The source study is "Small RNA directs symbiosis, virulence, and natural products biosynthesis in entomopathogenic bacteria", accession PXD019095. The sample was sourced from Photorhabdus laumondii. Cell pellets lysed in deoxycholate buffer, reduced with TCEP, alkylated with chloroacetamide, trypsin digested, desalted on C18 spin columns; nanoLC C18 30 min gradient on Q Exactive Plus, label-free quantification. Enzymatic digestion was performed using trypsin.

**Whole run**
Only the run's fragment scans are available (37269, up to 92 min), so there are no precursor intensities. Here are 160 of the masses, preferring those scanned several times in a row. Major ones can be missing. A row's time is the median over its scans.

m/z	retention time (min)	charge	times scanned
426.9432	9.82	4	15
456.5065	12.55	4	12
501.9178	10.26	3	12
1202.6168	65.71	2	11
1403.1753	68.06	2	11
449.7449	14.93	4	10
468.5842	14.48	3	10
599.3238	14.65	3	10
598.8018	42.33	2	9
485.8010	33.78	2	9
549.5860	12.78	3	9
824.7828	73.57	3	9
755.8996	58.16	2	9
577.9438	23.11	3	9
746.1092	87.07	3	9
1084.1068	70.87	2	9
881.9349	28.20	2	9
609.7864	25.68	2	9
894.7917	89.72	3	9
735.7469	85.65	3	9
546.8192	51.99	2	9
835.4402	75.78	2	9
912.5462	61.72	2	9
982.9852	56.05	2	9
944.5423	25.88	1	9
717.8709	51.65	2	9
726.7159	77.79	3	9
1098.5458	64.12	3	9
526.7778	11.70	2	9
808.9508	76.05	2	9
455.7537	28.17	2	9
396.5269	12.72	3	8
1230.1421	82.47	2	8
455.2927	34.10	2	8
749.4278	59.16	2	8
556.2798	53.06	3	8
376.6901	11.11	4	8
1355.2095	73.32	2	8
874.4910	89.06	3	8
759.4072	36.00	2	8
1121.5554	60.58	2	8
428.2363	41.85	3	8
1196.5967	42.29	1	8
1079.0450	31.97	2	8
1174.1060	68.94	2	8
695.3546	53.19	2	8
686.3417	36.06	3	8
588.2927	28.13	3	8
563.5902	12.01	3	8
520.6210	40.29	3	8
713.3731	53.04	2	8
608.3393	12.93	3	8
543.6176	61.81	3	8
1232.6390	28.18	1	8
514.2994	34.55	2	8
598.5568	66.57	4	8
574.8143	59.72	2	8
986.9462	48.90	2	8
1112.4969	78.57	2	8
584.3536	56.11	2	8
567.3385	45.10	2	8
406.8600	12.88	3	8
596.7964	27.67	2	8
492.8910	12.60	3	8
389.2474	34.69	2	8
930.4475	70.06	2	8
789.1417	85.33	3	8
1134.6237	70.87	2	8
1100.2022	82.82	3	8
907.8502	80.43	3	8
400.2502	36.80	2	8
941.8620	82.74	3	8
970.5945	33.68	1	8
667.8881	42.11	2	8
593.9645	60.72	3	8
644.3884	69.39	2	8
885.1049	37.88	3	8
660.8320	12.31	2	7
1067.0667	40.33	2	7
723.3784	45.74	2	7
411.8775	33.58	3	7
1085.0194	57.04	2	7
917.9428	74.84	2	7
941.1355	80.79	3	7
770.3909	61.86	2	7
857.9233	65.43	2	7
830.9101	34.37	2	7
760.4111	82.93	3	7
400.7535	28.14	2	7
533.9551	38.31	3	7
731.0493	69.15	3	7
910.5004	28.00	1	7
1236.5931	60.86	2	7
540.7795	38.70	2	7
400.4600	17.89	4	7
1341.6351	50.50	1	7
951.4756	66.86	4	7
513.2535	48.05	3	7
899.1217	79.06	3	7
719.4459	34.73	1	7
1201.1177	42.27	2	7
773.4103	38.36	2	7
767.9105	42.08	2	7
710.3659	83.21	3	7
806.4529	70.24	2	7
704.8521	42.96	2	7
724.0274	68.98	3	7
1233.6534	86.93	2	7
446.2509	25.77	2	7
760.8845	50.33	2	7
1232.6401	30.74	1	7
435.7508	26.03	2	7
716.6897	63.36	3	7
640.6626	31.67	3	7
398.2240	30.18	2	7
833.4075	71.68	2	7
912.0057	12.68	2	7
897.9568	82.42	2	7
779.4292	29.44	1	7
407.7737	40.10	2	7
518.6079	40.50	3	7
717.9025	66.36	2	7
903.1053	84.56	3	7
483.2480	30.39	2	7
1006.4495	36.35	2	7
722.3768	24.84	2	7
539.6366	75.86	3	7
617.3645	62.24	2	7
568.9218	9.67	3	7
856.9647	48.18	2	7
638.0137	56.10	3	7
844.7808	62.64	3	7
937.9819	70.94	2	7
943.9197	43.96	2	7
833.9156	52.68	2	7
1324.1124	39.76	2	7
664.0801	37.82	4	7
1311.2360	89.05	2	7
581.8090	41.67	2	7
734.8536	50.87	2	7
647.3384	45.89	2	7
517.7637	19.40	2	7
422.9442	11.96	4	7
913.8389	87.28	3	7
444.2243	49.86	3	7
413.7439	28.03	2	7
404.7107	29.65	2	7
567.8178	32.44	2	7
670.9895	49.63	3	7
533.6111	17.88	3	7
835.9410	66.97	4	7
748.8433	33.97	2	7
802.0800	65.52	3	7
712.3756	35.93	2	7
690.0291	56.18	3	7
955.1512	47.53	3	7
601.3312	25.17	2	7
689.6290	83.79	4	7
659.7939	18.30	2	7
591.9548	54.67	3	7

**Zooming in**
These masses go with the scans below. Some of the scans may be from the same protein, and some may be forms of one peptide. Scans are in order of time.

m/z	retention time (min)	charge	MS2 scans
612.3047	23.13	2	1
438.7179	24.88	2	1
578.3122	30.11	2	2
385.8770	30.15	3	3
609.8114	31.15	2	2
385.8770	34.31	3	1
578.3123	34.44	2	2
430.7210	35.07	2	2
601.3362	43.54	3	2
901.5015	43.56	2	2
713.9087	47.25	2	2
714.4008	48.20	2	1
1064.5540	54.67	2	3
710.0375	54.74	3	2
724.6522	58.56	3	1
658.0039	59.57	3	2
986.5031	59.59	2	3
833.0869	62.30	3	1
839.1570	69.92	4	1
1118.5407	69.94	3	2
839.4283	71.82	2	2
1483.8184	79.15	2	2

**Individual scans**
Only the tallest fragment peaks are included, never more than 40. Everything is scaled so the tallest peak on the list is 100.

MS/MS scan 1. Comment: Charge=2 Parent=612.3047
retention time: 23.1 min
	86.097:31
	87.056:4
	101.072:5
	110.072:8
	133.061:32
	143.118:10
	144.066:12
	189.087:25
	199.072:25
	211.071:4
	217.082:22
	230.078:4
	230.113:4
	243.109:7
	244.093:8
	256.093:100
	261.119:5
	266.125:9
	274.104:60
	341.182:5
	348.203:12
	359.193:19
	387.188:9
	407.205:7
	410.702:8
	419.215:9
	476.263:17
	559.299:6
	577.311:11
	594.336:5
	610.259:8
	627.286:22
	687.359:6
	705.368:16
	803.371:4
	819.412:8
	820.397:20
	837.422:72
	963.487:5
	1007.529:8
Best match: DTGLPIHQTQN
Certainty: high
Source protein: 5-carboxymethyl-2-hydroxymuconate semialdehyde dehydrogenase (hpaE, A0A6L9JJ76)
Interpreted peaks:
immonium L/I	86.097
immonium N	87.056
immonium Q	101.072
immonium H	110.072
y1	133.061
a2	189.087
b2-H2O	199.072
b2	217.082
int. QT	230.113
y2-H2O	243.109
y2-NH3	244.093
b3-H2O	256.093
y2	261.119
int. HQ	266.125
b3	274.104
int. PIH	348.203
a4	359.193
b4	387.188
y7-NH3^2+	410.702
y7^2+	419.215
int. PIHQ	476.263
int. PIHQT	577.311
y5-NH3	610.259
y5	627.286
int. PIHQTQ	705.368
y7-H2O	819.412
y7-NH3	820.397
y7	837.422
b9	963.487
y9	1007.529

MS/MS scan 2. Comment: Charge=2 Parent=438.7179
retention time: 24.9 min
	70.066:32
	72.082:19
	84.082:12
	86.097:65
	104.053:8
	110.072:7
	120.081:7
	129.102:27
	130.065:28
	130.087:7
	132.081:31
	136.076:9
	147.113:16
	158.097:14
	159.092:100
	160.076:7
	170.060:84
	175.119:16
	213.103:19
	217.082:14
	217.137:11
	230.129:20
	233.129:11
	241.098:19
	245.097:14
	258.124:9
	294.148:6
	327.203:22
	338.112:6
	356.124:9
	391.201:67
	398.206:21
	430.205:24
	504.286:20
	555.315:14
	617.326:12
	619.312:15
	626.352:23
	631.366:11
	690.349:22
Best match: WADLPM(+15.99)K
Certainty: high
Source protein: 5-carboxymethyl-2-hydroxymuconate semialdehyde dehydrogenase (hpaE, A0A6L9JJ76)
Interpreted peaks:
immonium P	70.066
immonium K-NH3	84.082
immonium L/I	86.097
immonium M	104.053
y1-H2O	129.102
y1-NH3	130.087
y1	147.113
immonium W	159.092
a2	230.129
int. PM(+15.99)	245.097
b2	258.124
y2	294.148
y3-CH4SO	327.203
y3	391.201
precursor-NH3^2+	430.205
y4	504.286
y5-CH4SO	555.315
y5	619.312
y6-CH4SO	626.352
y6	690.349

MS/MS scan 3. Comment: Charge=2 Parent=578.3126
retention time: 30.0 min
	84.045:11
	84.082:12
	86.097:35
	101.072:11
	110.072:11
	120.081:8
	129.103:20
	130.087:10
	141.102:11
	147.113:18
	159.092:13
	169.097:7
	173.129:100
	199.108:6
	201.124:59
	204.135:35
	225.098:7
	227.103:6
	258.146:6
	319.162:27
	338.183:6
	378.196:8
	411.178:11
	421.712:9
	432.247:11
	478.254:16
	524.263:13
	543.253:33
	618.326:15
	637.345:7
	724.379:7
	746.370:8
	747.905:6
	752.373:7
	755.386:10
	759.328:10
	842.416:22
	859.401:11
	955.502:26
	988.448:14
Best match: TVISHWIN(+0.98)GK
Certainty: high
Source protein: 5-carboxymethyl-2-hydroxymuconate semialdehyde dehydrogenase (hpaE, A0A6L9JJ76)
Interpreted peaks:
immonium K-NH3	84.082
immonium L/I	86.097
immonium H	110.072
y1-H2O	129.103
y1-NH3	130.087
y1	147.113
immonium W	159.092
a2	173.129
b2	201.124
y2	204.135
int. SH	225.098
y3	319.162
int. ISH	338.183
y6^2+	378.196
int. SHW	411.178
y7^2+	421.712
y4	432.247
y8^2+	478.254
int. ISHW	524.263
y5	618.326
b6	724.379
y6	755.386
y7	842.416
y8	955.502

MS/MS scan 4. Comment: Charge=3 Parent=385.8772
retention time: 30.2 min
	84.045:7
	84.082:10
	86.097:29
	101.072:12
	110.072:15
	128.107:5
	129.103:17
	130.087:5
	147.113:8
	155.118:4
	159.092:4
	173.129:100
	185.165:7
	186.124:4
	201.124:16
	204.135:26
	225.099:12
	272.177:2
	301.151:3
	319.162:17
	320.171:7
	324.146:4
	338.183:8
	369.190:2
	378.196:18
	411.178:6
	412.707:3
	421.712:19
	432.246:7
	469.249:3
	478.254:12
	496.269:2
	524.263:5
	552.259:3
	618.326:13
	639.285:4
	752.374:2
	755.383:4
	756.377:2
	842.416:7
The same neutral mass as scan 3, in a different charge state and at about the same time. Shared peaks include scan 3's y3, y4, y5, y6, y6^2+, y7, y7^2+ and y8^2+.
Best match: TVISHWIN(+0.98)GK
Certainty: high
Source protein: 5-carboxymethyl-2-hydroxymuconate semialdehyde dehydrogenase (hpaE, A0A6L9JJ76)
Interpreted peaks:
immonium K-NH3	84.082
immonium L/I	86.097
immonium H	110.072
y1-H2O	129.103
y1-NH3	130.087
y1	147.113
immonium W	159.092
a2	173.129
y2-H2O	186.124
b2	201.124
y2	204.135
int. SH	225.099
y5-NH3^2+	301.151
y3	319.162
int. ISH-H2O	320.171
int. HW	324.146
int. ISH	338.183
y6^2+	378.196
int. SHW	411.178
y7-H2O^2+	412.707
y7^2+	421.712
y4	432.246
y8-H2O^2+	469.249
y8^2+	478.254
int. ISHW	524.263
int. HWIN(+0.98)	552.259
y5	618.326
y6	755.383
y6 isotope	756.377
y7	842.416

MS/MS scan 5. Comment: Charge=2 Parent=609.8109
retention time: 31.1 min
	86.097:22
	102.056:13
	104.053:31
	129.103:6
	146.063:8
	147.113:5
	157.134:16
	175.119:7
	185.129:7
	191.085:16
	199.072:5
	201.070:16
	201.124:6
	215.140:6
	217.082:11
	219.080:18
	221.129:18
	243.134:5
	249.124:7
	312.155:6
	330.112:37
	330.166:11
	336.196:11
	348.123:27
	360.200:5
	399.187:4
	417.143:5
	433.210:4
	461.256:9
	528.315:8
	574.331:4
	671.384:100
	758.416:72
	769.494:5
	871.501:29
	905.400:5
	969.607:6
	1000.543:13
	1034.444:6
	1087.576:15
Best match: MSELSPLTANR
Certainty: high
Source protein: 5-carboxymethyl-2-hydroxymuconate semialdehyde dehydrogenase (hpaE, A0A6L9JJ76)
Interpreted peaks:
immonium L/I	86.097
immonium E	102.056
immonium M	104.053
y1	175.119
a2	191.085
int. SE-H2O	199.072
b2-H2O	201.070
int. LS	201.124
int. LT	215.140
int. SE	217.082
b2	219.080
int. EL	243.134
int. SEL-H2O	312.155
b3-H2O	330.112
int. SEL	330.166
y6^2+	336.196
b3	348.123
y3	360.200
y5	574.331
y6	671.384
y7	758.416
y8	871.501
y9	1000.543
y10	1087.576

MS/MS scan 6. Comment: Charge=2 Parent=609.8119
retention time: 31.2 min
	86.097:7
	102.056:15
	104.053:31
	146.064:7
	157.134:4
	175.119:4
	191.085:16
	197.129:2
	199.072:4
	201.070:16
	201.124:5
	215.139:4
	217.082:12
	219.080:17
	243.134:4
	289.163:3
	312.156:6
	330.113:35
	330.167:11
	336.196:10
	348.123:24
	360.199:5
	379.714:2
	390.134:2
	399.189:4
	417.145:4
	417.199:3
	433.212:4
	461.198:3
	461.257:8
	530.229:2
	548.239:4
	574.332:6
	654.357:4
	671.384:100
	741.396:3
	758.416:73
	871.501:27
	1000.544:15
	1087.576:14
Same precursor as scan 5 and at about the same time. Shared peaks include that scan's y3, y5, y6, y6^2+, y7, y8, y9 and y10.
Best match: MSELSPLTANR
Certainty: high
Source protein: 5-carboxymethyl-2-hydroxymuconate semialdehyde dehydrogenase (hpaE, A0A6L9JJ76)
Interpreted peaks:
immonium L/I	86.097
immonium E	102.056
immonium M	104.053
y1	175.119
a2	191.085
int. LT-H2O	197.129
int. SE-H2O	199.072
b2-H2O	201.070
int. LS	201.124
int. LT	215.139
int. SE	217.082
b2	219.080
int. EL	243.134
y2	289.163
int. SEL-H2O	312.156
b3-H2O	330.113
int. SEL	330.167
y6^2+	336.196
b3	348.123
y3	360.199
y7^2+	379.714
int. SELS	417.199
b5-H2O	530.229
b5	548.239
y5	574.332
y6-NH3	654.357
y6	671.384
y7-NH3	741.396
y7	758.416
y8	871.501
y9	1000.544
y10	1087.576

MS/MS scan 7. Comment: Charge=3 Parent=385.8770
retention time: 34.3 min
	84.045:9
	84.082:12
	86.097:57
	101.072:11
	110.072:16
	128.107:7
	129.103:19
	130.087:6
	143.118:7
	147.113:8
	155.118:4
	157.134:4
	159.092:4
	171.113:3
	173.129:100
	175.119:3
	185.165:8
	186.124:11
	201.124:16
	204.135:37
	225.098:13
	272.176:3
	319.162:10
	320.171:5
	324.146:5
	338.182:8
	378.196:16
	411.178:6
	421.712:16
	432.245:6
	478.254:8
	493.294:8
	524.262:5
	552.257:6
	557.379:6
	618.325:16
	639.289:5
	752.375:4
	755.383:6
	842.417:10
The same precursor as scan 4, but 4 min later. The peaks in common include that scan's y3, y4, y5, y6, y6^2+, y7, y7^2+ and y8^2+.
Best match: TVISHWIN(+0.98)GK
Certainty: high
Source protein: 5-carboxymethyl-2-hydroxymuconate semialdehyde dehydrogenase (hpaE, A0A6L9JJ76)
Interpreted peaks:
immonium K-NH3	84.082
immonium L/I	86.097
immonium H	110.072
y1-H2O	129.103
y1-NH3	130.087
y1	147.113
immonium W	159.092
a2	173.129
y2-H2O	186.124
b2	201.124
y2	204.135
int. SH	225.098
y3	319.162
int. ISH-H2O	320.171
int. HW	324.146
int. ISH	338.182
y6^2+	378.196
int. SHW	411.178
y7^2+	421.712
y4	432.245
y8^2+	478.254
int. ISHW	524.262
int. HWIN(+0.98)	552.257
y5	618.325
y6	755.383
y7	842.417

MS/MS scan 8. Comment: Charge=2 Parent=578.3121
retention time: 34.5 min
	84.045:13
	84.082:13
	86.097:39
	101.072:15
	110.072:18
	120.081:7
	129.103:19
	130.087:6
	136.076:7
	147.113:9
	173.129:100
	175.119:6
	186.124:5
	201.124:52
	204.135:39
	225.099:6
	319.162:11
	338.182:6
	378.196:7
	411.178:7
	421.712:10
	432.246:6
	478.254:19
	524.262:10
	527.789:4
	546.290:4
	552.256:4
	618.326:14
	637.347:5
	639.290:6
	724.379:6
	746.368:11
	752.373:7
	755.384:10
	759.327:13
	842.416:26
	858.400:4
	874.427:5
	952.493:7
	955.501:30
Same neutral mass as scan 4, at another charge, but 4 min later. Recurring here: that scan's y3, y4, y5, y6, y6^2+, y7, y7^2+ and y8^2+.
Best match: TVISHWIN(+0.98)GK
Certainty: high
Source protein: 5-carboxymethyl-2-hydroxymuconate semialdehyde dehydrogenase (hpaE, A0A6L9JJ76)
Interpreted peaks:
immonium K-NH3	84.082
immonium L/I	86.097
immonium H	110.072
y1-H2O	129.103
y1-NH3	130.087
y1	147.113
a2	173.129
y2-H2O	186.124
b2	201.124
y2	204.135
int. SH	225.099
y3	319.162
int. ISH	338.182
y6^2+	378.196
int. SHW	411.178
y7^2+	421.712
y4	432.246
y8^2+	478.254
int. ISHW	524.262
y9^2+	527.789
int. HWIN(+0.98)	552.256
y5	618.326
b6	724.379
y6	755.384
y7	842.416
b8	952.493
y8	955.501

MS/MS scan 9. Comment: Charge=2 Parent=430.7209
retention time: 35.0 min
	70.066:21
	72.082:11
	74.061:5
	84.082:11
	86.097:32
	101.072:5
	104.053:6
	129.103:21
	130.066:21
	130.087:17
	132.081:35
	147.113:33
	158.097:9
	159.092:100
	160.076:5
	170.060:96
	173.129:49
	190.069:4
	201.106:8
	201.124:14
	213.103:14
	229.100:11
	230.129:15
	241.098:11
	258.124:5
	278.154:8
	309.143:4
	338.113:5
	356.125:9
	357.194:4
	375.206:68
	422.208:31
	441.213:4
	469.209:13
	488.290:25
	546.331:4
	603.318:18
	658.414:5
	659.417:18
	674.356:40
Compared with scan 2, the neutral mass is about 15.99 Da lighter. The peaks in common include that scan's b2 and y1. Moved by the same mass: that scan's y2 to 278.154, y3 to 375.206, y4 to 488.290, y5 to 603.318, y6 to 674.356.
Best match: WADLPMK
Certainty: high
Source protein: 5-carboxymethyl-2-hydroxymuconate semialdehyde dehydrogenase (hpaE, A0A6L9JJ76)
Interpreted peaks:
immonium P	70.066
immonium K-NH3	84.082
immonium L/I	86.097
immonium M	104.053
y1-H2O	129.103
y1-NH3	130.087
y1	147.113
immonium W	159.092
int. PM-CO	201.106
int. PM	229.100
a2	230.129
b2	258.124
y2	278.154
y3-H2O	357.194
y3	375.206
precursor-NH3^2+	422.208
y4	488.290
y5	603.318
y6	674.356

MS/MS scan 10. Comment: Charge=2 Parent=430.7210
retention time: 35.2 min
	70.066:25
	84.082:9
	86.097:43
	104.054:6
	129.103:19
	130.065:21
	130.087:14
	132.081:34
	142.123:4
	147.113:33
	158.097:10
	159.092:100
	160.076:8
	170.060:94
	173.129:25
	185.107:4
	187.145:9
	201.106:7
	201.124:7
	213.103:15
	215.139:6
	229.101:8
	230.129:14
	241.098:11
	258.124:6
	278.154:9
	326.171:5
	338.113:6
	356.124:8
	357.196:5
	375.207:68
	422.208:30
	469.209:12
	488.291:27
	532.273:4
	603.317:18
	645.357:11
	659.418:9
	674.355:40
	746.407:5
The same precursor as scan 9 and at about the same time. Recurring here: that scan's b2, y1, y2, y3, y4, y5 and y6.
Best match: WADLPMK
Certainty: high
Source protein: 5-carboxymethyl-2-hydroxymuconate semialdehyde dehydrogenase (hpaE, A0A6L9JJ76)
Interpreted peaks:
immonium P	70.066
immonium K-NH3	84.082
immonium L/I	86.097
immonium M	104.054
y1-H2O	129.103
y1-NH3	130.087
y1	147.113
immonium W	159.092
int. PM-CO	201.106
int. PM	229.101
a2	230.129
b2	258.124
y2	278.154
int. DLP	326.171
y3-H2O	357.196
y3	375.207
precursor-NH3^2+	422.208
y4	488.291
y5	603.317
y6	674.355

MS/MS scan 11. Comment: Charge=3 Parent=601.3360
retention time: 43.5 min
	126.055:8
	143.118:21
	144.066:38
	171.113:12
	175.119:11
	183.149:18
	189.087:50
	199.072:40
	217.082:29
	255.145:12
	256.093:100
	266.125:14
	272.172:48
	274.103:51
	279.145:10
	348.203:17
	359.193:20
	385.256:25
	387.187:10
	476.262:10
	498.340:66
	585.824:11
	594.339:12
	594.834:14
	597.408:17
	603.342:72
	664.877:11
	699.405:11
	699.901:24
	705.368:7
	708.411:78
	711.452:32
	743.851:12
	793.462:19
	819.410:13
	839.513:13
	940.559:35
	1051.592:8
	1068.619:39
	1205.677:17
Against scan 1, this peptide measures about 578.39 Da heavier. Shared peaks include that scan's b2, b3 and b4. Moved by the same mass, divided by the ion's charge: scan 1's y1 to 711.452 (y6 here), y2 to 839.513 (y7 here), y5 to 1205.677 (y10 here), y7^2+ to 708.411 (y12^2+ here).
Best match: DTGLPIHQTQNVLIPR
Certainty: high
Source protein: 5-carboxymethyl-2-hydroxymuconate semialdehyde dehydrogenase (hpaE, A0A6L9JJ76)
Interpreted peaks:
int. GL-CO	143.118
int. GL	171.113
y1	175.119
a2	189.087
b2-H2O	199.072
b2	217.082
y2-NH3	255.145
b3-H2O	256.093
int. HQ	266.125
y2	272.172
b3	274.103
int. PIH	348.203
a4	359.193
y3	385.256
b4	387.187
int. PIHQ	476.262
y4	498.340
y10-H2O^2+	594.339
y10-NH3^2+	594.834
y5	597.408
y10^2+	603.342
y12-H2O^2+	699.405
y12-NH3^2+	699.901
int. PIHQTQ	705.368
y12^2+	708.411
y6	711.452
y14^2+	793.462
y7	839.513
y8	940.559
y9-NH3	1051.592
y9	1068.619
y10	1205.677

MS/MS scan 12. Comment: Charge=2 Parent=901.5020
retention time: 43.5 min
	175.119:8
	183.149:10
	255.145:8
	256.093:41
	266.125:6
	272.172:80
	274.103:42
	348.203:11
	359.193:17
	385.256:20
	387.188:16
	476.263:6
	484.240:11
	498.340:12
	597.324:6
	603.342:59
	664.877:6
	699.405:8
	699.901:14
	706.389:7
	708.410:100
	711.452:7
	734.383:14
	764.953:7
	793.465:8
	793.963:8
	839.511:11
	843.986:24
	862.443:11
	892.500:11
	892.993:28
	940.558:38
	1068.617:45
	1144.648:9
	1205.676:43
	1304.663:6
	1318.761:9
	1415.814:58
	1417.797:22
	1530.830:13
The same neutral mass as scan 11, at another charge and at about the same time. Shared peaks include that scan's y6, y7, y8, y9, y10, y10^2+, y12^2+ and y14^2+.
Best match: DTGLPIHQTQNVLIPR
Certainty: high
Source protein: 5-carboxymethyl-2-hydroxymuconate semialdehyde dehydrogenase (hpaE, A0A6L9JJ76)
Interpreted peaks:
y1	175.119
y2-NH3	255.145
b3-H2O	256.093
int. HQ	266.125
y2	272.172
b3	274.103
int. PIH	348.203
a4	359.193
y3	385.256
b4	387.188
int. PIHQ	476.263
b5	484.240
y4	498.340
b6	597.324
y10^2+	603.342
y12-H2O^2+	699.405
y12-NH3^2+	699.901
a7	706.389
y12^2+	708.410
y6	711.452
b7	734.383
y13^2+	764.953
y14^2+	793.465
y14^2+ isotope	793.963
y7	839.511
y15^2+	843.986
b8	862.443
precursor-H2O^2+	892.500
precursor-NH3^2+	892.993
y8	940.558
y9	1068.617
y10	1205.676
b12	1304.663
y11	1318.761
y12	1415.814
b14	1530.830

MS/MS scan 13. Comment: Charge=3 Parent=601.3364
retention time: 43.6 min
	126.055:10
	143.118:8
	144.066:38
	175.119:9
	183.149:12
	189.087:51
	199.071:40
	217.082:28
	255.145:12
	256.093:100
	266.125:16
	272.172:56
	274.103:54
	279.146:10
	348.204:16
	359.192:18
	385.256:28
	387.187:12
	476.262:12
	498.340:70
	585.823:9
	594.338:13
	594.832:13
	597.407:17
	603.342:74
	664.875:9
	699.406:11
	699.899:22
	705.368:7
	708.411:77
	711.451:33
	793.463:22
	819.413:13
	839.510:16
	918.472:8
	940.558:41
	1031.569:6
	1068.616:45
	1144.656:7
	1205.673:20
Same precursor as scan 11 and at about the same time. The peaks in common include that scan's y6, y7, y8, y9, y10, y10^2+, y12^2+ and y14^2+.
Best match: DTGLPIHQTQNVLIPR
Certainty: high
Source protein: 5-carboxymethyl-2-hydroxymuconate semialdehyde dehydrogenase (hpaE, A0A6L9JJ76)
Interpreted peaks:
y1	175.119
a2	189.087
b2-H2O	199.071
b2	217.082
y2-NH3	255.145
b3-H2O	256.093
int. HQ	266.125
y2	272.172
b3	274.103
int. PIH	348.204
a4	359.192
y3	385.256
b4	387.187
int. PIHQ	476.262
y4	498.340
y10-H2O^2+	594.338
y10-NH3^2+	594.832
y5	597.407
y10^2+	603.342
y12-H2O^2+	699.406
y12-NH3^2+	699.899
int. PIHQTQ	705.368
y12^2+	708.411
y6	711.451
y14^2+	793.463
y7	839.510
y8	940.558
y9	1068.616
y10	1205.673

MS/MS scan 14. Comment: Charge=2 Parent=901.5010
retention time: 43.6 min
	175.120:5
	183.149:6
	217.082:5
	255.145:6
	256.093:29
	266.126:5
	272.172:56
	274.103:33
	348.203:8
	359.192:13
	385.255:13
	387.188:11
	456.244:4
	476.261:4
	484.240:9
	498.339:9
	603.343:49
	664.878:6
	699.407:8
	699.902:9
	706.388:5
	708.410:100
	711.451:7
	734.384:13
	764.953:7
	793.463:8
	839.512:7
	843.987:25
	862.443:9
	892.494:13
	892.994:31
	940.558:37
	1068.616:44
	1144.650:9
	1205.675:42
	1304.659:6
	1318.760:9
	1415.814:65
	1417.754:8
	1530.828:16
Same neutral mass as scan 13, in a different charge state and at about the same time. The peaks in common include that scan's y6, y7, y8, y9, y10, y10^2+, y12^2+ and y14^2+.
Best match: DTGLPIHQTQNVLIPR
Certainty: high
Source protein: 5-carboxymethyl-2-hydroxymuconate semialdehyde dehydrogenase (hpaE, A0A6L9JJ76)
Interpreted peaks:
y1	175.120
b2	217.082
y2-NH3	255.145
b3-H2O	256.093
int. HQ	266.126
y2	272.172
b3	274.103
int. PIH	348.203
a4	359.192
y3	385.255
b4	387.188
a5	456.244
int. PIHQ	476.261
b5	484.240
y4	498.339
y10^2+	603.343
y12-H2O^2+	699.407
y12-NH3^2+	699.902
a7	706.388
y12^2+	708.410
y6	711.451
b7	734.384
y13^2+	764.953
y14^2+	793.463
y7	839.512
y15^2+	843.987
b8	862.443
precursor-H2O^2+	892.494
precursor-NH3^2+	892.994
y8	940.558
y9	1068.616
y10	1205.675
b12	1304.659
y11	1318.760
y12	1415.814
b13	1417.754
b14	1530.828

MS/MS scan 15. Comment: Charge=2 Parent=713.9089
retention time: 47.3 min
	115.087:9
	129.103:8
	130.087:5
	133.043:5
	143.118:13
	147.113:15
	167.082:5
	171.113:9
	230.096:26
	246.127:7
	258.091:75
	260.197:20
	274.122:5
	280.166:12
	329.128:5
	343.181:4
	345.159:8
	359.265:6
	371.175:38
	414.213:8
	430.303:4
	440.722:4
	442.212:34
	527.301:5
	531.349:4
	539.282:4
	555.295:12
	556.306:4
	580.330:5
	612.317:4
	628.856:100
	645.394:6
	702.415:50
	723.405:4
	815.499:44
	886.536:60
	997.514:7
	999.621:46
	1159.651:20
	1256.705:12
Best match: VAPC(+57.02)LALGNTAVLK
Certainty: high
Source protein: 5-carboxymethyl-2-hydroxymuconate semialdehyde dehydrogenase (hpaE, A0A6L9JJ76)
Interpreted peaks:
y1-H2O	129.103
y1-NH3	130.087
immonium C(cam)	133.043
a2	143.118
y1	147.113
b2	171.113
int. PC(+57.02)-CO	230.096
int. C(+57.02)L-CO	246.127
int. PC(+57.02)	258.091
y2	260.197
int. C(+57.02)L	274.122
int. APC(+57.02)	329.128
int. C(+57.02)LA	345.159
y3	359.265
int. PC(+57.02)L	371.175
y4	430.303
int. APC(+57.02)L	442.212
y5	531.349
int. PC(+57.02)LAL	555.295
int. PC(+57.02)LAL isotope	556.306
y11^2+	580.330
b6	612.317
y12^2+	628.856
y6	645.394
y7	702.415
y8	815.499
y9	886.536
b10	997.514
y10	999.621
y11	1159.651
y12	1256.705

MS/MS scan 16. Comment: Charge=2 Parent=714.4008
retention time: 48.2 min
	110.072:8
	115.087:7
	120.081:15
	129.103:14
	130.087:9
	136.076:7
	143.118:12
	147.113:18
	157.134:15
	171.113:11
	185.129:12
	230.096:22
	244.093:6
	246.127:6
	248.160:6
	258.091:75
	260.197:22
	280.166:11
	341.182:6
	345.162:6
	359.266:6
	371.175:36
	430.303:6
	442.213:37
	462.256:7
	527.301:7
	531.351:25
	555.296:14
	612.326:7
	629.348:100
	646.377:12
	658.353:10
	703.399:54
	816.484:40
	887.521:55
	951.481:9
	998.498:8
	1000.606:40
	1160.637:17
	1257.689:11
Relative to scan 15, the neutral mass is about 0.98 Da heavier. Recurring here: scan 15's b2, y1, y2, y3, y4 and y5. Moved by the same mass: scan 15's b10 to 998.498, y6 to 646.377, y7 to 703.399, y8 to 816.484, y9 to 887.521.
Best match: VAPC(+57.02)LALGN(+0.98)TAVLK
Certainty: high
Source protein: 5-carboxymethyl-2-hydroxymuconate semialdehyde dehydrogenase (hpaE, A0A6L9JJ76)
Interpreted peaks:
y1-H2O	129.103
y1-NH3	130.087
a2	143.118
y1	147.113
int. LA-CO	157.134
b2	171.113
int. LA	185.129
int. PC(+57.02)-CO	230.096
int. PC(+57.02)	258.091
y2	260.197
int. C(+57.02)LA	345.162
y3	359.266
int. PC(+57.02)L	371.175
y4	430.303
int. APC(+57.02)L	442.213
y5	531.351
int. PC(+57.02)LAL	555.296
int. PC(+57.02)LALG	612.326
y12^2+	629.348
y6	646.377
y7	703.399
y8	816.484
y9	887.521
b10	998.498
y10	1000.606
y11	1160.637
y12	1257.689

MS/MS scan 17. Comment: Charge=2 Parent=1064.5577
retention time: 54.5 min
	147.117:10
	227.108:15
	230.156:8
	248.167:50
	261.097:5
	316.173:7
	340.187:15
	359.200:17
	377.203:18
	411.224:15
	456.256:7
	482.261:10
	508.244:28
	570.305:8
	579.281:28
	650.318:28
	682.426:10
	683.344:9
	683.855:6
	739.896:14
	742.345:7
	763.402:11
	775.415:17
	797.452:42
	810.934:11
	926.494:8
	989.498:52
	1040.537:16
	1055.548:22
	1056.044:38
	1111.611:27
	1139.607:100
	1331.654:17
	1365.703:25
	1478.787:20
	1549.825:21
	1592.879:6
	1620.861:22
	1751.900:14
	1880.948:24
Best match: RLGELIDENVPEIAAMETK
Certainty: high
Source protein: 5-carboxymethyl-2-hydroxymuconate semialdehyde dehydrogenase (hpaE, A0A6L9JJ76)
Interpreted peaks:
int. PEI	340.187
y3	377.203
int. PEIA	411.224
b4	456.256
int. PEIAA	482.261
y4	508.244
b10^2+	570.305
y5	579.281
y6	650.318
b6	682.426
b13^2+	739.896
y7	763.402
b14^2+	775.415
b7	797.452
b15^2+	810.934
b8	926.494
y9	989.498
b9	1040.537
precursor-H2O^2+	1055.548
precursor-NH3^2+	1056.044
a10	1111.611
b10	1139.607
y12	1331.654
b12	1365.703
b13	1478.787
b14	1549.825
a15	1592.879
b15	1620.861
b16	1751.900
b17	1880.948

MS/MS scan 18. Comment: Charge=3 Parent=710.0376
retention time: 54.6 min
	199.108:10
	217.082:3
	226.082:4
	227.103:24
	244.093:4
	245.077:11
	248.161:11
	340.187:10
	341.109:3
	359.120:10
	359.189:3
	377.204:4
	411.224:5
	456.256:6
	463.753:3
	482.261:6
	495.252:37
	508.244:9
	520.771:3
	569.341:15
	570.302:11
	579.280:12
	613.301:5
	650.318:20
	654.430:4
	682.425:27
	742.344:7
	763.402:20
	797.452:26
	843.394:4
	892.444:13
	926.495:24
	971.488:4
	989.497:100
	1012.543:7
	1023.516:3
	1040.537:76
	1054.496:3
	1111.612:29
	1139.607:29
Same neutral mass as scan 17, in a different charge state and at about the same time. Shared peaks include scan 17's b10, b10^2+, y3, y4, y5, y6, y7 and y9.
Best match: RLGELIDENVPEIAAMETK
Certainty: high
Source protein: 5-carboxymethyl-2-hydroxymuconate semialdehyde dehydrogenase (hpaE, A0A6L9JJ76)
Interpreted peaks:
int. PE-CO	199.108
int. DE-CO	217.082
int. EN-H2O	226.082
int. PE	227.103
int. EN	244.093
int. DE	245.077
y2	248.161
int. PEI	340.187
int. DEN-H2O	341.109
int. DEN	359.120
y3-H2O	359.189
y3	377.204
int. PEIA	411.224
b4	456.256
b8^2+	463.753
int. PEIAA	482.261
y9^2+	495.252
y4	508.244
b9^2+	520.771
b5	569.341
b10^2+	570.302
y5	579.280
int. PEIAAM	613.301
y6	650.318
a6	654.430
b6	682.425
y7	763.402
b7	797.452
y8	892.444
b8	926.495
y9-H2O	971.488
y9	989.497
a9	1012.543
b9-NH3	1023.516
b9	1040.537
a10	1111.612
b10	1139.607

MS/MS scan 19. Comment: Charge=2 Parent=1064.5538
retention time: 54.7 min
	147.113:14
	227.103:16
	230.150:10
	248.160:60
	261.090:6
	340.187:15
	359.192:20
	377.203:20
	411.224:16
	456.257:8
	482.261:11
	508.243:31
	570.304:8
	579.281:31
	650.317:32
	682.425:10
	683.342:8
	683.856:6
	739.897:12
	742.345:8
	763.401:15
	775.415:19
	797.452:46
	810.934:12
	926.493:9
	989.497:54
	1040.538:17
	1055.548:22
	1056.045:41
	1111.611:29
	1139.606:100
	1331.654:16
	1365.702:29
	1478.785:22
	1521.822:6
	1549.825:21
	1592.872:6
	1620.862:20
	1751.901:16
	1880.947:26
Same neutral mass as scan 18, at another charge and at about the same time. Shared peaks include that scan's b10^2+, y2, y3, y4, y5, y6, y7 and y9.
Best match: RLGELIDENVPEIAAMETK
Certainty: high
Source protein: 5-carboxymethyl-2-hydroxymuconate semialdehyde dehydrogenase (hpaE, A0A6L9JJ76)
Interpreted peaks:
y1	147.113
int. PE	227.103
y2-H2O	230.150
y2	248.160
int. ME	261.090
int. PEI	340.187
y3-H2O	359.192
y3	377.203
int. PEIA	411.224
b4	456.257
int. PEIAA	482.261
y4	508.243
b10^2+	570.304
y5	579.281
y6	650.317
b6	682.425
b13^2+	739.897
y7	763.401
b14^2+	775.415
b7	797.452
b15^2+	810.934
b8	926.493
y9	989.497
b9	1040.538
precursor-H2O^2+	1055.548
precursor-NH3^2+	1056.045
a10	1111.611
b10	1139.606
y12	1331.654
b12	1365.702
b13	1478.785
a14	1521.822
b14	1549.825
a15	1592.872
b15	1620.862
b16	1751.901
b17	1880.947

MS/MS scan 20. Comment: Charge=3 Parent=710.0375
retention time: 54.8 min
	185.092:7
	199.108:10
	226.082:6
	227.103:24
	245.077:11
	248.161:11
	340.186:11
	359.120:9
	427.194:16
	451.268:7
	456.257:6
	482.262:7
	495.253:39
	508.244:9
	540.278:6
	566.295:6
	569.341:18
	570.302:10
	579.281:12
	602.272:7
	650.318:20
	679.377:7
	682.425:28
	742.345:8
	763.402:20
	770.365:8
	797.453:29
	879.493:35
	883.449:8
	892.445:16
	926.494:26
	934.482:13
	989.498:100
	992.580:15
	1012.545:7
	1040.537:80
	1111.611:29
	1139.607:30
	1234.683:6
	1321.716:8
Same precursor as scan 18 and at about the same time. The peaks in common include that scan's y2, y4, y5, y6, y7, y8, y9 and y9^2+.
Best match: RLGELIDENVPEIAAMETK
Certainty: high
Source protein: 5-carboxymethyl-2-hydroxymuconate semialdehyde dehydrogenase (hpaE, A0A6L9JJ76)
Interpreted peaks:
int. PE-CO	199.108
int. PE	227.103
int. DE	245.077
y2	248.161
int. PEI	340.186
int. DEN	359.120
b4	456.257
int. PEIAA	482.262
y9^2+	495.253
y4	508.244
b5	569.341
b10^2+	570.302
y5	579.281
y6	650.318
b6	682.425
y7	763.402
b7	797.453
y8	892.445
b8	926.494
y9	989.498
a9	1012.545
b9	1040.537
a10	1111.611
b10	1139.607

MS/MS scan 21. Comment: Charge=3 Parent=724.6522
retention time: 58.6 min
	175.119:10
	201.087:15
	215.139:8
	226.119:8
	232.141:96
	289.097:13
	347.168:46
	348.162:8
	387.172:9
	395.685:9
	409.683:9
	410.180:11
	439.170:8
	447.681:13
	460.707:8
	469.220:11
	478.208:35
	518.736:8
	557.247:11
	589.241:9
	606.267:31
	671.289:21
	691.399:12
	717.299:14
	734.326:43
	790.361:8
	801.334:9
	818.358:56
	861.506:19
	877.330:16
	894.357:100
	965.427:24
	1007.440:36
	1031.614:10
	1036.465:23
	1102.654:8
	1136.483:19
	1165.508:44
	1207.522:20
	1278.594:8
Best match: ASHNFNFFAEIC(+57.02)QQMN(+0.98)GR
Certainty: high
Source protein: 5-carboxymethyl-2-hydroxymuconate semialdehyde dehydrogenase (hpaE, A0A6L9JJ76)
Interpreted peaks:
y1	175.119
int. AE	201.087
y2	232.141
int. C(+57.02)Q	289.097
y3	347.168
b7^2+	409.683
b4	410.180
y7-NH3^2+	439.170
y7^2+	447.681
y4	478.208
b9^2+	518.736
b5	557.247
y5-NH3	589.241
y5	606.267
b6	671.289
y6-NH3	717.299
y6	734.326
a7	790.361
b7-NH3	801.334
b7	818.358
y7-NH3	877.330
y7	894.357
b8	965.427
y8	1007.440
b9	1036.465
y9	1136.483
b10	1165.508
y10	1207.522
b11	1278.594

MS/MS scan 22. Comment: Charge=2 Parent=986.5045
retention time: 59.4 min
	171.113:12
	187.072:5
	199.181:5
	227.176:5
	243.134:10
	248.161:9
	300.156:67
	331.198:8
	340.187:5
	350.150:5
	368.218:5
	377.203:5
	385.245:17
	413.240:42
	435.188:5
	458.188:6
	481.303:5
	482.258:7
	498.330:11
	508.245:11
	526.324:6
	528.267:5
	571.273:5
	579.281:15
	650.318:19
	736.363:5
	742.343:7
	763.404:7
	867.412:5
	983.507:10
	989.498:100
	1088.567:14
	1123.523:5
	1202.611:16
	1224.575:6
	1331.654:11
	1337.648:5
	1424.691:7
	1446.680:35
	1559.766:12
Relative to scan 20, this peptide measures about 156.10 Da lighter. Shared peaks include that scan's y2, y4, y5, y6, y7 and y9. Moved by the same mass: that scan's b4 to 300.156 (b3 here), b5 to 413.240 (b4 here), b6 to 526.324 (b5 here), b10 to 983.507 (b9 here).
Best match: LGELIDENVPEIAAMETK
Certainty: high
Source protein: 5-carboxymethyl-2-hydroxymuconate semialdehyde dehydrogenase (hpaE, A0A6L9JJ76)
Interpreted peaks:
b2	171.113
int. GE	187.072
int. LI-CO	199.181
int. LI	227.176
int. EL	243.134
y2	248.161
b3	300.156
int. PEI	340.187
y3	377.203
a4	385.245
b4	413.240
int. DENV	458.188
int. PEIAA	482.258
a5	498.330
y4	508.245
b5	526.324
y5	579.281
y6	650.318
y7	763.404
b8-NH3	867.412
b9	983.507
y9	989.498
y10	1088.567
y11	1202.611
y12	1331.654
y13	1446.680
y14	1559.766

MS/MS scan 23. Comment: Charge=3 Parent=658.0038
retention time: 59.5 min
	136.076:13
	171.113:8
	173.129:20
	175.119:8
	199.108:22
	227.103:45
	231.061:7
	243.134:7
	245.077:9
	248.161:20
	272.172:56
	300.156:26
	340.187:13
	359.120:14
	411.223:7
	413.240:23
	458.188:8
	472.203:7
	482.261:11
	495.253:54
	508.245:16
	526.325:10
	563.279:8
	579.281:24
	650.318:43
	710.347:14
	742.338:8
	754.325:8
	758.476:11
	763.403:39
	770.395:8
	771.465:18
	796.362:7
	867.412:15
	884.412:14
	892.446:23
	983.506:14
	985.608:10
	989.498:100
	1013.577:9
Same neutral mass as scan 22, at another charge and at about the same time. The peaks in common include that scan's b5, b9, y2, y4, y5, y6, y7 and y9.
Best match: LGELIDENVPEIAAMETK
Certainty: high
Source protein: 5-carboxymethyl-2-hydroxymuconate semialdehyde dehydrogenase (hpaE, A0A6L9JJ76)
Interpreted peaks:
b2	171.113
int. PE-CO	199.108
int. PE	227.103
int. EL	243.134
int. DE	245.077
y2	248.161
b3	300.156
int. PEI	340.187
int. DEN	359.120
int. PEIA	411.223
b4	413.240
int. DENV	458.188
int. IDEN	472.203
int. PEIAA	482.261
y9^2+	495.253
y4	508.245
b5	526.325
y5	579.281
y6	650.318
y7	763.403
b7	770.395
b8-NH3	867.412
y8	892.446
b9	983.506
y9	989.498

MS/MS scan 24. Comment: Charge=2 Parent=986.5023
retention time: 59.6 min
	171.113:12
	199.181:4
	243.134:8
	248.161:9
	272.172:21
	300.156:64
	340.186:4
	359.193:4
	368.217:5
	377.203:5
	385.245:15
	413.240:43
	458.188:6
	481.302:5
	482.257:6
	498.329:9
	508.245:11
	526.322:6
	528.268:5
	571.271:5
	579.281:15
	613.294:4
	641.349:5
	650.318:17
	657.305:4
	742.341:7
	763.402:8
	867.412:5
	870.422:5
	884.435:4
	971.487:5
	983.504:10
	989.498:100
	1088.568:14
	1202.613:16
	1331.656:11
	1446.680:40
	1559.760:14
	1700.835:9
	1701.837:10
Same neutral mass as scan 23, at another charge and at about the same time. Recurring here: scan 23's b5, b9, y2, y4, y5, y6, y7 and y9.
Best match: LGELIDENVPEIAAMETK
Certainty: high
Source protein: 5-carboxymethyl-2-hydroxymuconate semialdehyde dehydrogenase (hpaE, A0A6L9JJ76)
Interpreted peaks:
b2	171.113
int. EL	243.134
y2	248.161
b3	300.156
int. PEI	340.186
y3-H2O	359.193
y3	377.203
a4	385.245
b4	413.240
int. DENV	458.188
int. PEIAA	482.257
a5	498.329
y4	508.245
b5	526.322
y5	579.281
int. PEIAAM	613.294
b6	641.349
y6	650.318
y7	763.402
b8-NH3	867.412
b8	884.435
y9-H2O	971.487
b9	983.504
y9	989.498
y10	1088.568
y11	1202.613
y12	1331.656
y13	1446.680
y14	1559.760

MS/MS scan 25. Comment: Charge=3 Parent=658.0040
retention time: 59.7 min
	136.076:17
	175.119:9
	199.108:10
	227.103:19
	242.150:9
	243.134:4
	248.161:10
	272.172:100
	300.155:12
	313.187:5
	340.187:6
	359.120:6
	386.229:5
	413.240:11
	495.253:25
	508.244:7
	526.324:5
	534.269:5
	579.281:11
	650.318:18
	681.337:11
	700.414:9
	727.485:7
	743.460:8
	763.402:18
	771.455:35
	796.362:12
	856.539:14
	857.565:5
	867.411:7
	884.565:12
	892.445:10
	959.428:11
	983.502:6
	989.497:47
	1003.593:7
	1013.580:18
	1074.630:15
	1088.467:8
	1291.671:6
The same neutral mass as scan 24, in a different charge state and at about the same time. Recurring here: scan 24's b5, b9, y2, y4, y5, y6, y7 and y9.
Best match: LGELIDENVPEIAAMETK
Certainty: high
Source protein: 5-carboxymethyl-2-hydroxymuconate semialdehyde dehydrogenase (hpaE, A0A6L9JJ76)
Interpreted peaks:
y2	248.161
b3	300.155
int. PEI	340.187
int. DEN	359.120
b4	413.240
y9^2+	495.253
y4	508.244
b5	526.324
y5	579.281
y6	650.318
y7	763.402
b8-NH3	867.411
y8	892.445
b9	983.502
y9	989.497
Apparently also in the isolation window: LQAFEGVVIAIR (2+, m/z 658.39): y1 175.119, b2 242.150, b3 313.187, y7 727.485, y9 1003.593, y10 1074.630

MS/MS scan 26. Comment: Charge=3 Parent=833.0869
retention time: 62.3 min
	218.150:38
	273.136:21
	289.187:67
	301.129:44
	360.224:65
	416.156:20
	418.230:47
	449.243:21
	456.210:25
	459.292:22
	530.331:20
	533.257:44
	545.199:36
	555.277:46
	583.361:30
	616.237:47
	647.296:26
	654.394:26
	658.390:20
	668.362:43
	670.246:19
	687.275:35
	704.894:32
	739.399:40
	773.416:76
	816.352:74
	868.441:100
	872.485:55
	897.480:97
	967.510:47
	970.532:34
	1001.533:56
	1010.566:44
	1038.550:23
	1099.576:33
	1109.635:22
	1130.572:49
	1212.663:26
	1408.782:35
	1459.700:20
Best match: PATGEVLAEVASGGQEEVDQAVAAAK
Certainty: high
Source protein: 5-carboxymethyl-2-hydroxymuconate semialdehyde dehydrogenase (hpaE, A0A6L9JJ76)
Interpreted peaks:
y2	218.150
y3	289.187
y4	360.224
b5	456.210
y5	459.292
y6	530.331
b6	555.277
y7	658.390
b7	668.362
b8	739.399
y8	773.416
b9	868.441
y9	872.485
b10	967.510
y10	1001.533
a11	1010.566
b11	1038.550
y11	1130.572
y15	1459.700

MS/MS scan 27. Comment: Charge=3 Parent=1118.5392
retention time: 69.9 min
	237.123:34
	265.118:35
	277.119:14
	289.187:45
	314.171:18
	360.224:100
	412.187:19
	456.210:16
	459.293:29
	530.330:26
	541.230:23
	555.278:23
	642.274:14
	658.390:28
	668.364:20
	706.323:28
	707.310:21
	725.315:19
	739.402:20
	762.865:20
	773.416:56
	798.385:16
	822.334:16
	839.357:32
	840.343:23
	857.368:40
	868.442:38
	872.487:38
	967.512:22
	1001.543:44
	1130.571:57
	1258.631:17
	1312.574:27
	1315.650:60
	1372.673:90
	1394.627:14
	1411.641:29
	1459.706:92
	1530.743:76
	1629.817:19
Against scan 26, the neutral mass is about 856.36 Da heavier. Shared peaks include that scan's y4, y5, y6, y7, y8, y9, y11 and y15. Shifted by that mass: that scan's b5 to 1312.574 (b12 here), b6 to 1411.641 (b13 here).
Best match: TYFETTNPATGEVLAEVASGGQEEVDQAVAAAK
Certainty: high
Source protein: 5-carboxymethyl-2-hydroxymuconate semialdehyde dehydrogenase (hpaE, A0A6L9JJ76)
Interpreted peaks:
a2	237.123
b2	265.118
int. FE	277.119
y3	289.187
int. LAE	314.171
y4	360.224
b3	412.187
int. PATGE	456.210
y5	459.293
y6	530.330
b4	541.230
int. PATGEV	555.278
b5	642.274
y7	658.390
b6-H2O	725.315
y8	773.416
b7-H2O	839.357
b7-NH3	840.343
b7	857.368
y9	872.487
y11	1130.571
y12	1258.631
b12	1312.574
y13	1315.650
y14	1372.673
b13	1411.641
y15	1459.706
y16	1530.743
y17	1629.817

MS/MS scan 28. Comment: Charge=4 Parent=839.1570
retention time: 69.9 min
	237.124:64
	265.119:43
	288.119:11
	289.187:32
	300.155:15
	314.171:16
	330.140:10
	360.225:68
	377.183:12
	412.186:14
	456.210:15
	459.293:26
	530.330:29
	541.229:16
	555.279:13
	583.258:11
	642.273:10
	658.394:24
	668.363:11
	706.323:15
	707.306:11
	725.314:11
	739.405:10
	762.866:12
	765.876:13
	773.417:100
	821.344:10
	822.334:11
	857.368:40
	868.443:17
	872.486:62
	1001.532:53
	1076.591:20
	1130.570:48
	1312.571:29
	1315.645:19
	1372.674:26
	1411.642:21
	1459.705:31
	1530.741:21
Same neutral mass as scan 27, at another charge and at about the same time. The peaks in common include that scan's y7, y8, y9, y11, y13, y14, y15 and y16.
Best match: TYFETTNPATGEVLAEVASGGQEEVDQAVAAAK
Certainty: high
Source protein: 5-carboxymethyl-2-hydroxymuconate semialdehyde dehydrogenase (hpaE, A0A6L9JJ76)
Interpreted peaks:
a2	237.124
b2	265.119
int. TGE	288.119
y3	289.187
int. AEV	300.155
int. LAE	314.171
int. SGGQ	330.140
y4	360.225
b3	412.186
int. PATGE	456.210
y5	459.293
y6	530.330
b4	541.229
int. PATGEV	555.279
b5	642.273
y7	658.394
b6-H2O	725.314
y16^2+	765.876
y8	773.417
b7	857.368
y9	872.486
y10	1001.532
y11	1130.570
b12	1312.571
y13	1315.645
y14	1372.674
b13	1411.642
y15	1459.705
y16	1530.741

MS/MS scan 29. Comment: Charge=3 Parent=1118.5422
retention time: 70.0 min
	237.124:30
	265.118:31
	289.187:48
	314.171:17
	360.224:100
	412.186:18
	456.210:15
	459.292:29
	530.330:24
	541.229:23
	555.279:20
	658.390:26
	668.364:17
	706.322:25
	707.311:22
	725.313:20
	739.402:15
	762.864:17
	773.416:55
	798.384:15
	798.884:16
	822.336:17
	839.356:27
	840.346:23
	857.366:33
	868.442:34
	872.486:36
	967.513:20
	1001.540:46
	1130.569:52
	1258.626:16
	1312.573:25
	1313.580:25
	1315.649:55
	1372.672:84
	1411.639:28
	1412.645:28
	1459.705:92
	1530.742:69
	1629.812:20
The same neutral mass as scan 28, in a different charge state and at about the same time. Shared peaks include that scan's y7, y8, y9, y11, y13, y14, y15 and y16.
Best match: TYFETTNPATGEVLAEVASGGQEEVDQAVAAAK
Certainty: high
Source protein: 5-carboxymethyl-2-hydroxymuconate semialdehyde dehydrogenase (hpaE, A0A6L9JJ76)
Interpreted peaks:
a2	237.124
b2	265.118
y3	289.187
int. LAE	314.171
y4	360.224
b3	412.186
int. PATGE	456.210
y5	459.292
y6	530.330
b4	541.229
int. PATGEV	555.279
y7	658.390
b6-H2O	725.313
y8	773.416
b7-H2O	839.356
b7-NH3	840.346
b7	857.366
y9	872.486
y11	1130.569
y12	1258.626
b12	1312.573
b12 isotope	1313.580
y13	1315.649
y14	1372.672
b13	1411.639
b13 isotope	1412.645
y15	1459.705
y16	1530.742
y17	1629.812

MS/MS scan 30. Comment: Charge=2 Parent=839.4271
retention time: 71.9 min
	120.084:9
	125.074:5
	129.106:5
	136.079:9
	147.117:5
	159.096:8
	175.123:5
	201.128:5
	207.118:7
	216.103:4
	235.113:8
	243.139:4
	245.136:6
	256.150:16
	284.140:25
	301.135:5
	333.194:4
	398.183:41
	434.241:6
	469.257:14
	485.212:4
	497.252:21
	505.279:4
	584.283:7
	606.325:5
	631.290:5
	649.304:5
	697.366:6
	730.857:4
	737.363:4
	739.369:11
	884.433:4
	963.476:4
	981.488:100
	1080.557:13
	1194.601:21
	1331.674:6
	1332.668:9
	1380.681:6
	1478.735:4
Best match: ISPWNVPFMTATWK
Certainty: high
Source protein: 5-carboxymethyl-2-hydroxymuconate semialdehyde dehydrogenase (hpaE, A0A6L9JJ76)
Interpreted peaks:
y1-H2O	129.106
int. PW-CO	256.150
int. PW	284.140
int. WN	301.135
y2	333.194
int. PWN	398.183
y3	434.241
int. SPWN	485.212
int. PWNV	497.252
y4	505.279
y5	606.325
int. PFMTAT	649.304
b6	697.366
y12-NH3^2+	730.857
y6	737.363
y12^2+	739.369
y7	884.433
y8-H2O	963.476
y8	981.488
y9	1080.557
y10	1194.601
y11	1380.681

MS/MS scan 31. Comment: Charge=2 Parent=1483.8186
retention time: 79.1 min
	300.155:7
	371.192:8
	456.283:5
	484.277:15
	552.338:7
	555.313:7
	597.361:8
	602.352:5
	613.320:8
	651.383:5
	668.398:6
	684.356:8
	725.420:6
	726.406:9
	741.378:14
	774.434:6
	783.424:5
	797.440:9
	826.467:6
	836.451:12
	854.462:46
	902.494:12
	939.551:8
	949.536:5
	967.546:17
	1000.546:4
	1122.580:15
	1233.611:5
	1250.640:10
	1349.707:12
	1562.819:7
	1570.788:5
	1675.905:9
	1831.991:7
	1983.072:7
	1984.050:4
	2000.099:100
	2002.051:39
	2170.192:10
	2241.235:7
Best match: LGELALEAGIPAGVLNVVQGYGATAGDALVK
Certainty: high
Source protein: 5-carboxymethyl-2-hydroxymuconate semialdehyde dehydrogenase (hpaE, A0A6L9JJ76)
Interpreted peaks:
b3	300.155
int. GELA	371.192
a5	456.283
b5	484.277
b6	597.361
y6	602.352
b7	726.406
y8	774.434
b8	797.440
a9	826.467
b9-H2O	836.451
b9	854.462
y10	902.494
a10	939.551
b10-H2O	949.536
b10	967.546
y21^2+	1000.546
y12	1122.580
y13-NH3	1233.611
y13	1250.640
y14	1349.707
y16	1562.819
y17	1675.905
y19	1831.991
y21-NH3	1983.072
y21-NH3 isotope	1984.050
y21	2000.099
y23	2170.192
y24	2241.235

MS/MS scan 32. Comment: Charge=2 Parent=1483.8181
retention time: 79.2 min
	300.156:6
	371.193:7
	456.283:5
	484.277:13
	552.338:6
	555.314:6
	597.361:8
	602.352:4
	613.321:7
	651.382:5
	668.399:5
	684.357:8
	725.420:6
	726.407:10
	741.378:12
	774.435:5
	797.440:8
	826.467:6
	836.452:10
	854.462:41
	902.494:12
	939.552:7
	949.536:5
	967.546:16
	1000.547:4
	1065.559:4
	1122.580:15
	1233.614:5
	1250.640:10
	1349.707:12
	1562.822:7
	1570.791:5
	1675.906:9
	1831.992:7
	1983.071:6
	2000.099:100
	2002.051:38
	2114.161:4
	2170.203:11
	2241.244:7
Same precursor as scan 31 and at about the same time. The peaks in common include that scan's y14, y16, y17, y19, y21, y21^2+, y23 and y24.
Best match: LGELALEAGIPAGVLNVVQGYGATAGDALVK
Certainty: high
Source protein: 5-carboxymethyl-2-hydroxymuconate semialdehyde dehydrogenase (hpaE, A0A6L9JJ76)
Interpreted peaks:
b3	300.156
int. GELA	371.193
a5	456.283
b5	484.277
b6	597.361
y6	602.352
b7	726.407
y8	774.435
b8	797.440
a9	826.467
b9-H2O	836.452
b9	854.462
y10	902.494
a10	939.552
b10-H2O	949.536
b10	967.546
y21^2+	1000.547
y11	1065.559
y12	1122.580
y13-NH3	1233.614
y13	1250.640
y14	1349.707
y16	1562.822
y17	1675.906
y19	1831.992
y21-NH3	1983.071
y21	2000.099
y23	2170.203
y24	2241.244

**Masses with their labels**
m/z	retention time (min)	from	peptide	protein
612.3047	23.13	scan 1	DTGLPIHQTQN	hpaE
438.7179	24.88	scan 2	WADLPM(+15.99)K	hpaE
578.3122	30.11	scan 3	TVISHWIN(+0.98)GK	hpaE
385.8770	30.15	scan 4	TVISHWIN(+0.98)GK	hpaE
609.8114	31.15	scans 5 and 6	MSELSPLTANR	hpaE
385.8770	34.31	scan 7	TVISHWIN(+0.98)GK	hpaE
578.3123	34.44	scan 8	TVISHWIN(+0.98)GK	hpaE
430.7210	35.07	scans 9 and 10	WADLPMK	hpaE
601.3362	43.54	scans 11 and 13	DTGLPIHQTQNVLIPR	hpaE
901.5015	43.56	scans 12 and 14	DTGLPIHQTQNVLIPR	hpaE
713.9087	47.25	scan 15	VAPC(+57.02)LALGNTAVLK	hpaE
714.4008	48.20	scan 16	VAPC(+57.02)LALGN(+0.98)TAVLK	hpaE
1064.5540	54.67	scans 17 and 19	RLGELIDENVPEIAAMETK	hpaE
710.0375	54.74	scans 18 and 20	RLGELIDENVPEIAAMETK	hpaE
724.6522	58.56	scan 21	ASHNFNFFAEIC(+57.02)QQMN(+0.98)GR	hpaE
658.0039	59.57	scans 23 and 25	LGELIDENVPEIAAMETK	hpaE
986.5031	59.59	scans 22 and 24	LGELIDENVPEIAAMETK	hpaE
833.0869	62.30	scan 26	PATGEVLAEVASGGQEEVDQAVAAAK	hpaE
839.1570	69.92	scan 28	TYFETTNPATGEVLAEVASGGQEEVDQAVAAAK	hpaE
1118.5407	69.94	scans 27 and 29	TYFETTNPATGEVLAEVASGGQEEVDQAVAAAK	hpaE
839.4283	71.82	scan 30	ISPWNVPFMTATWK	hpaE
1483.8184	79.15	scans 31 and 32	LGELALEAGIPAGVLNVVQGYGATAGDALVK	hpaE

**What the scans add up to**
- Scans 1, 2, 3, 4, 5, 6, 7, 8, 9, 10, 11, 12, 13, 14, 15, 16, 17, 18, 19, 20, 21, 22, 23, 24, 25, 26, 27, 28, 29, 30, 31 and 32: 13 peptides of 5-carboxymethyl-2-hydroxymuconate semialdehyde dehydrogenase (hpaE, A0A6L9JJ76). These scans cover residues 2-11, 17-49, 55-61, 69-121 and 144-213 of its 488 residues.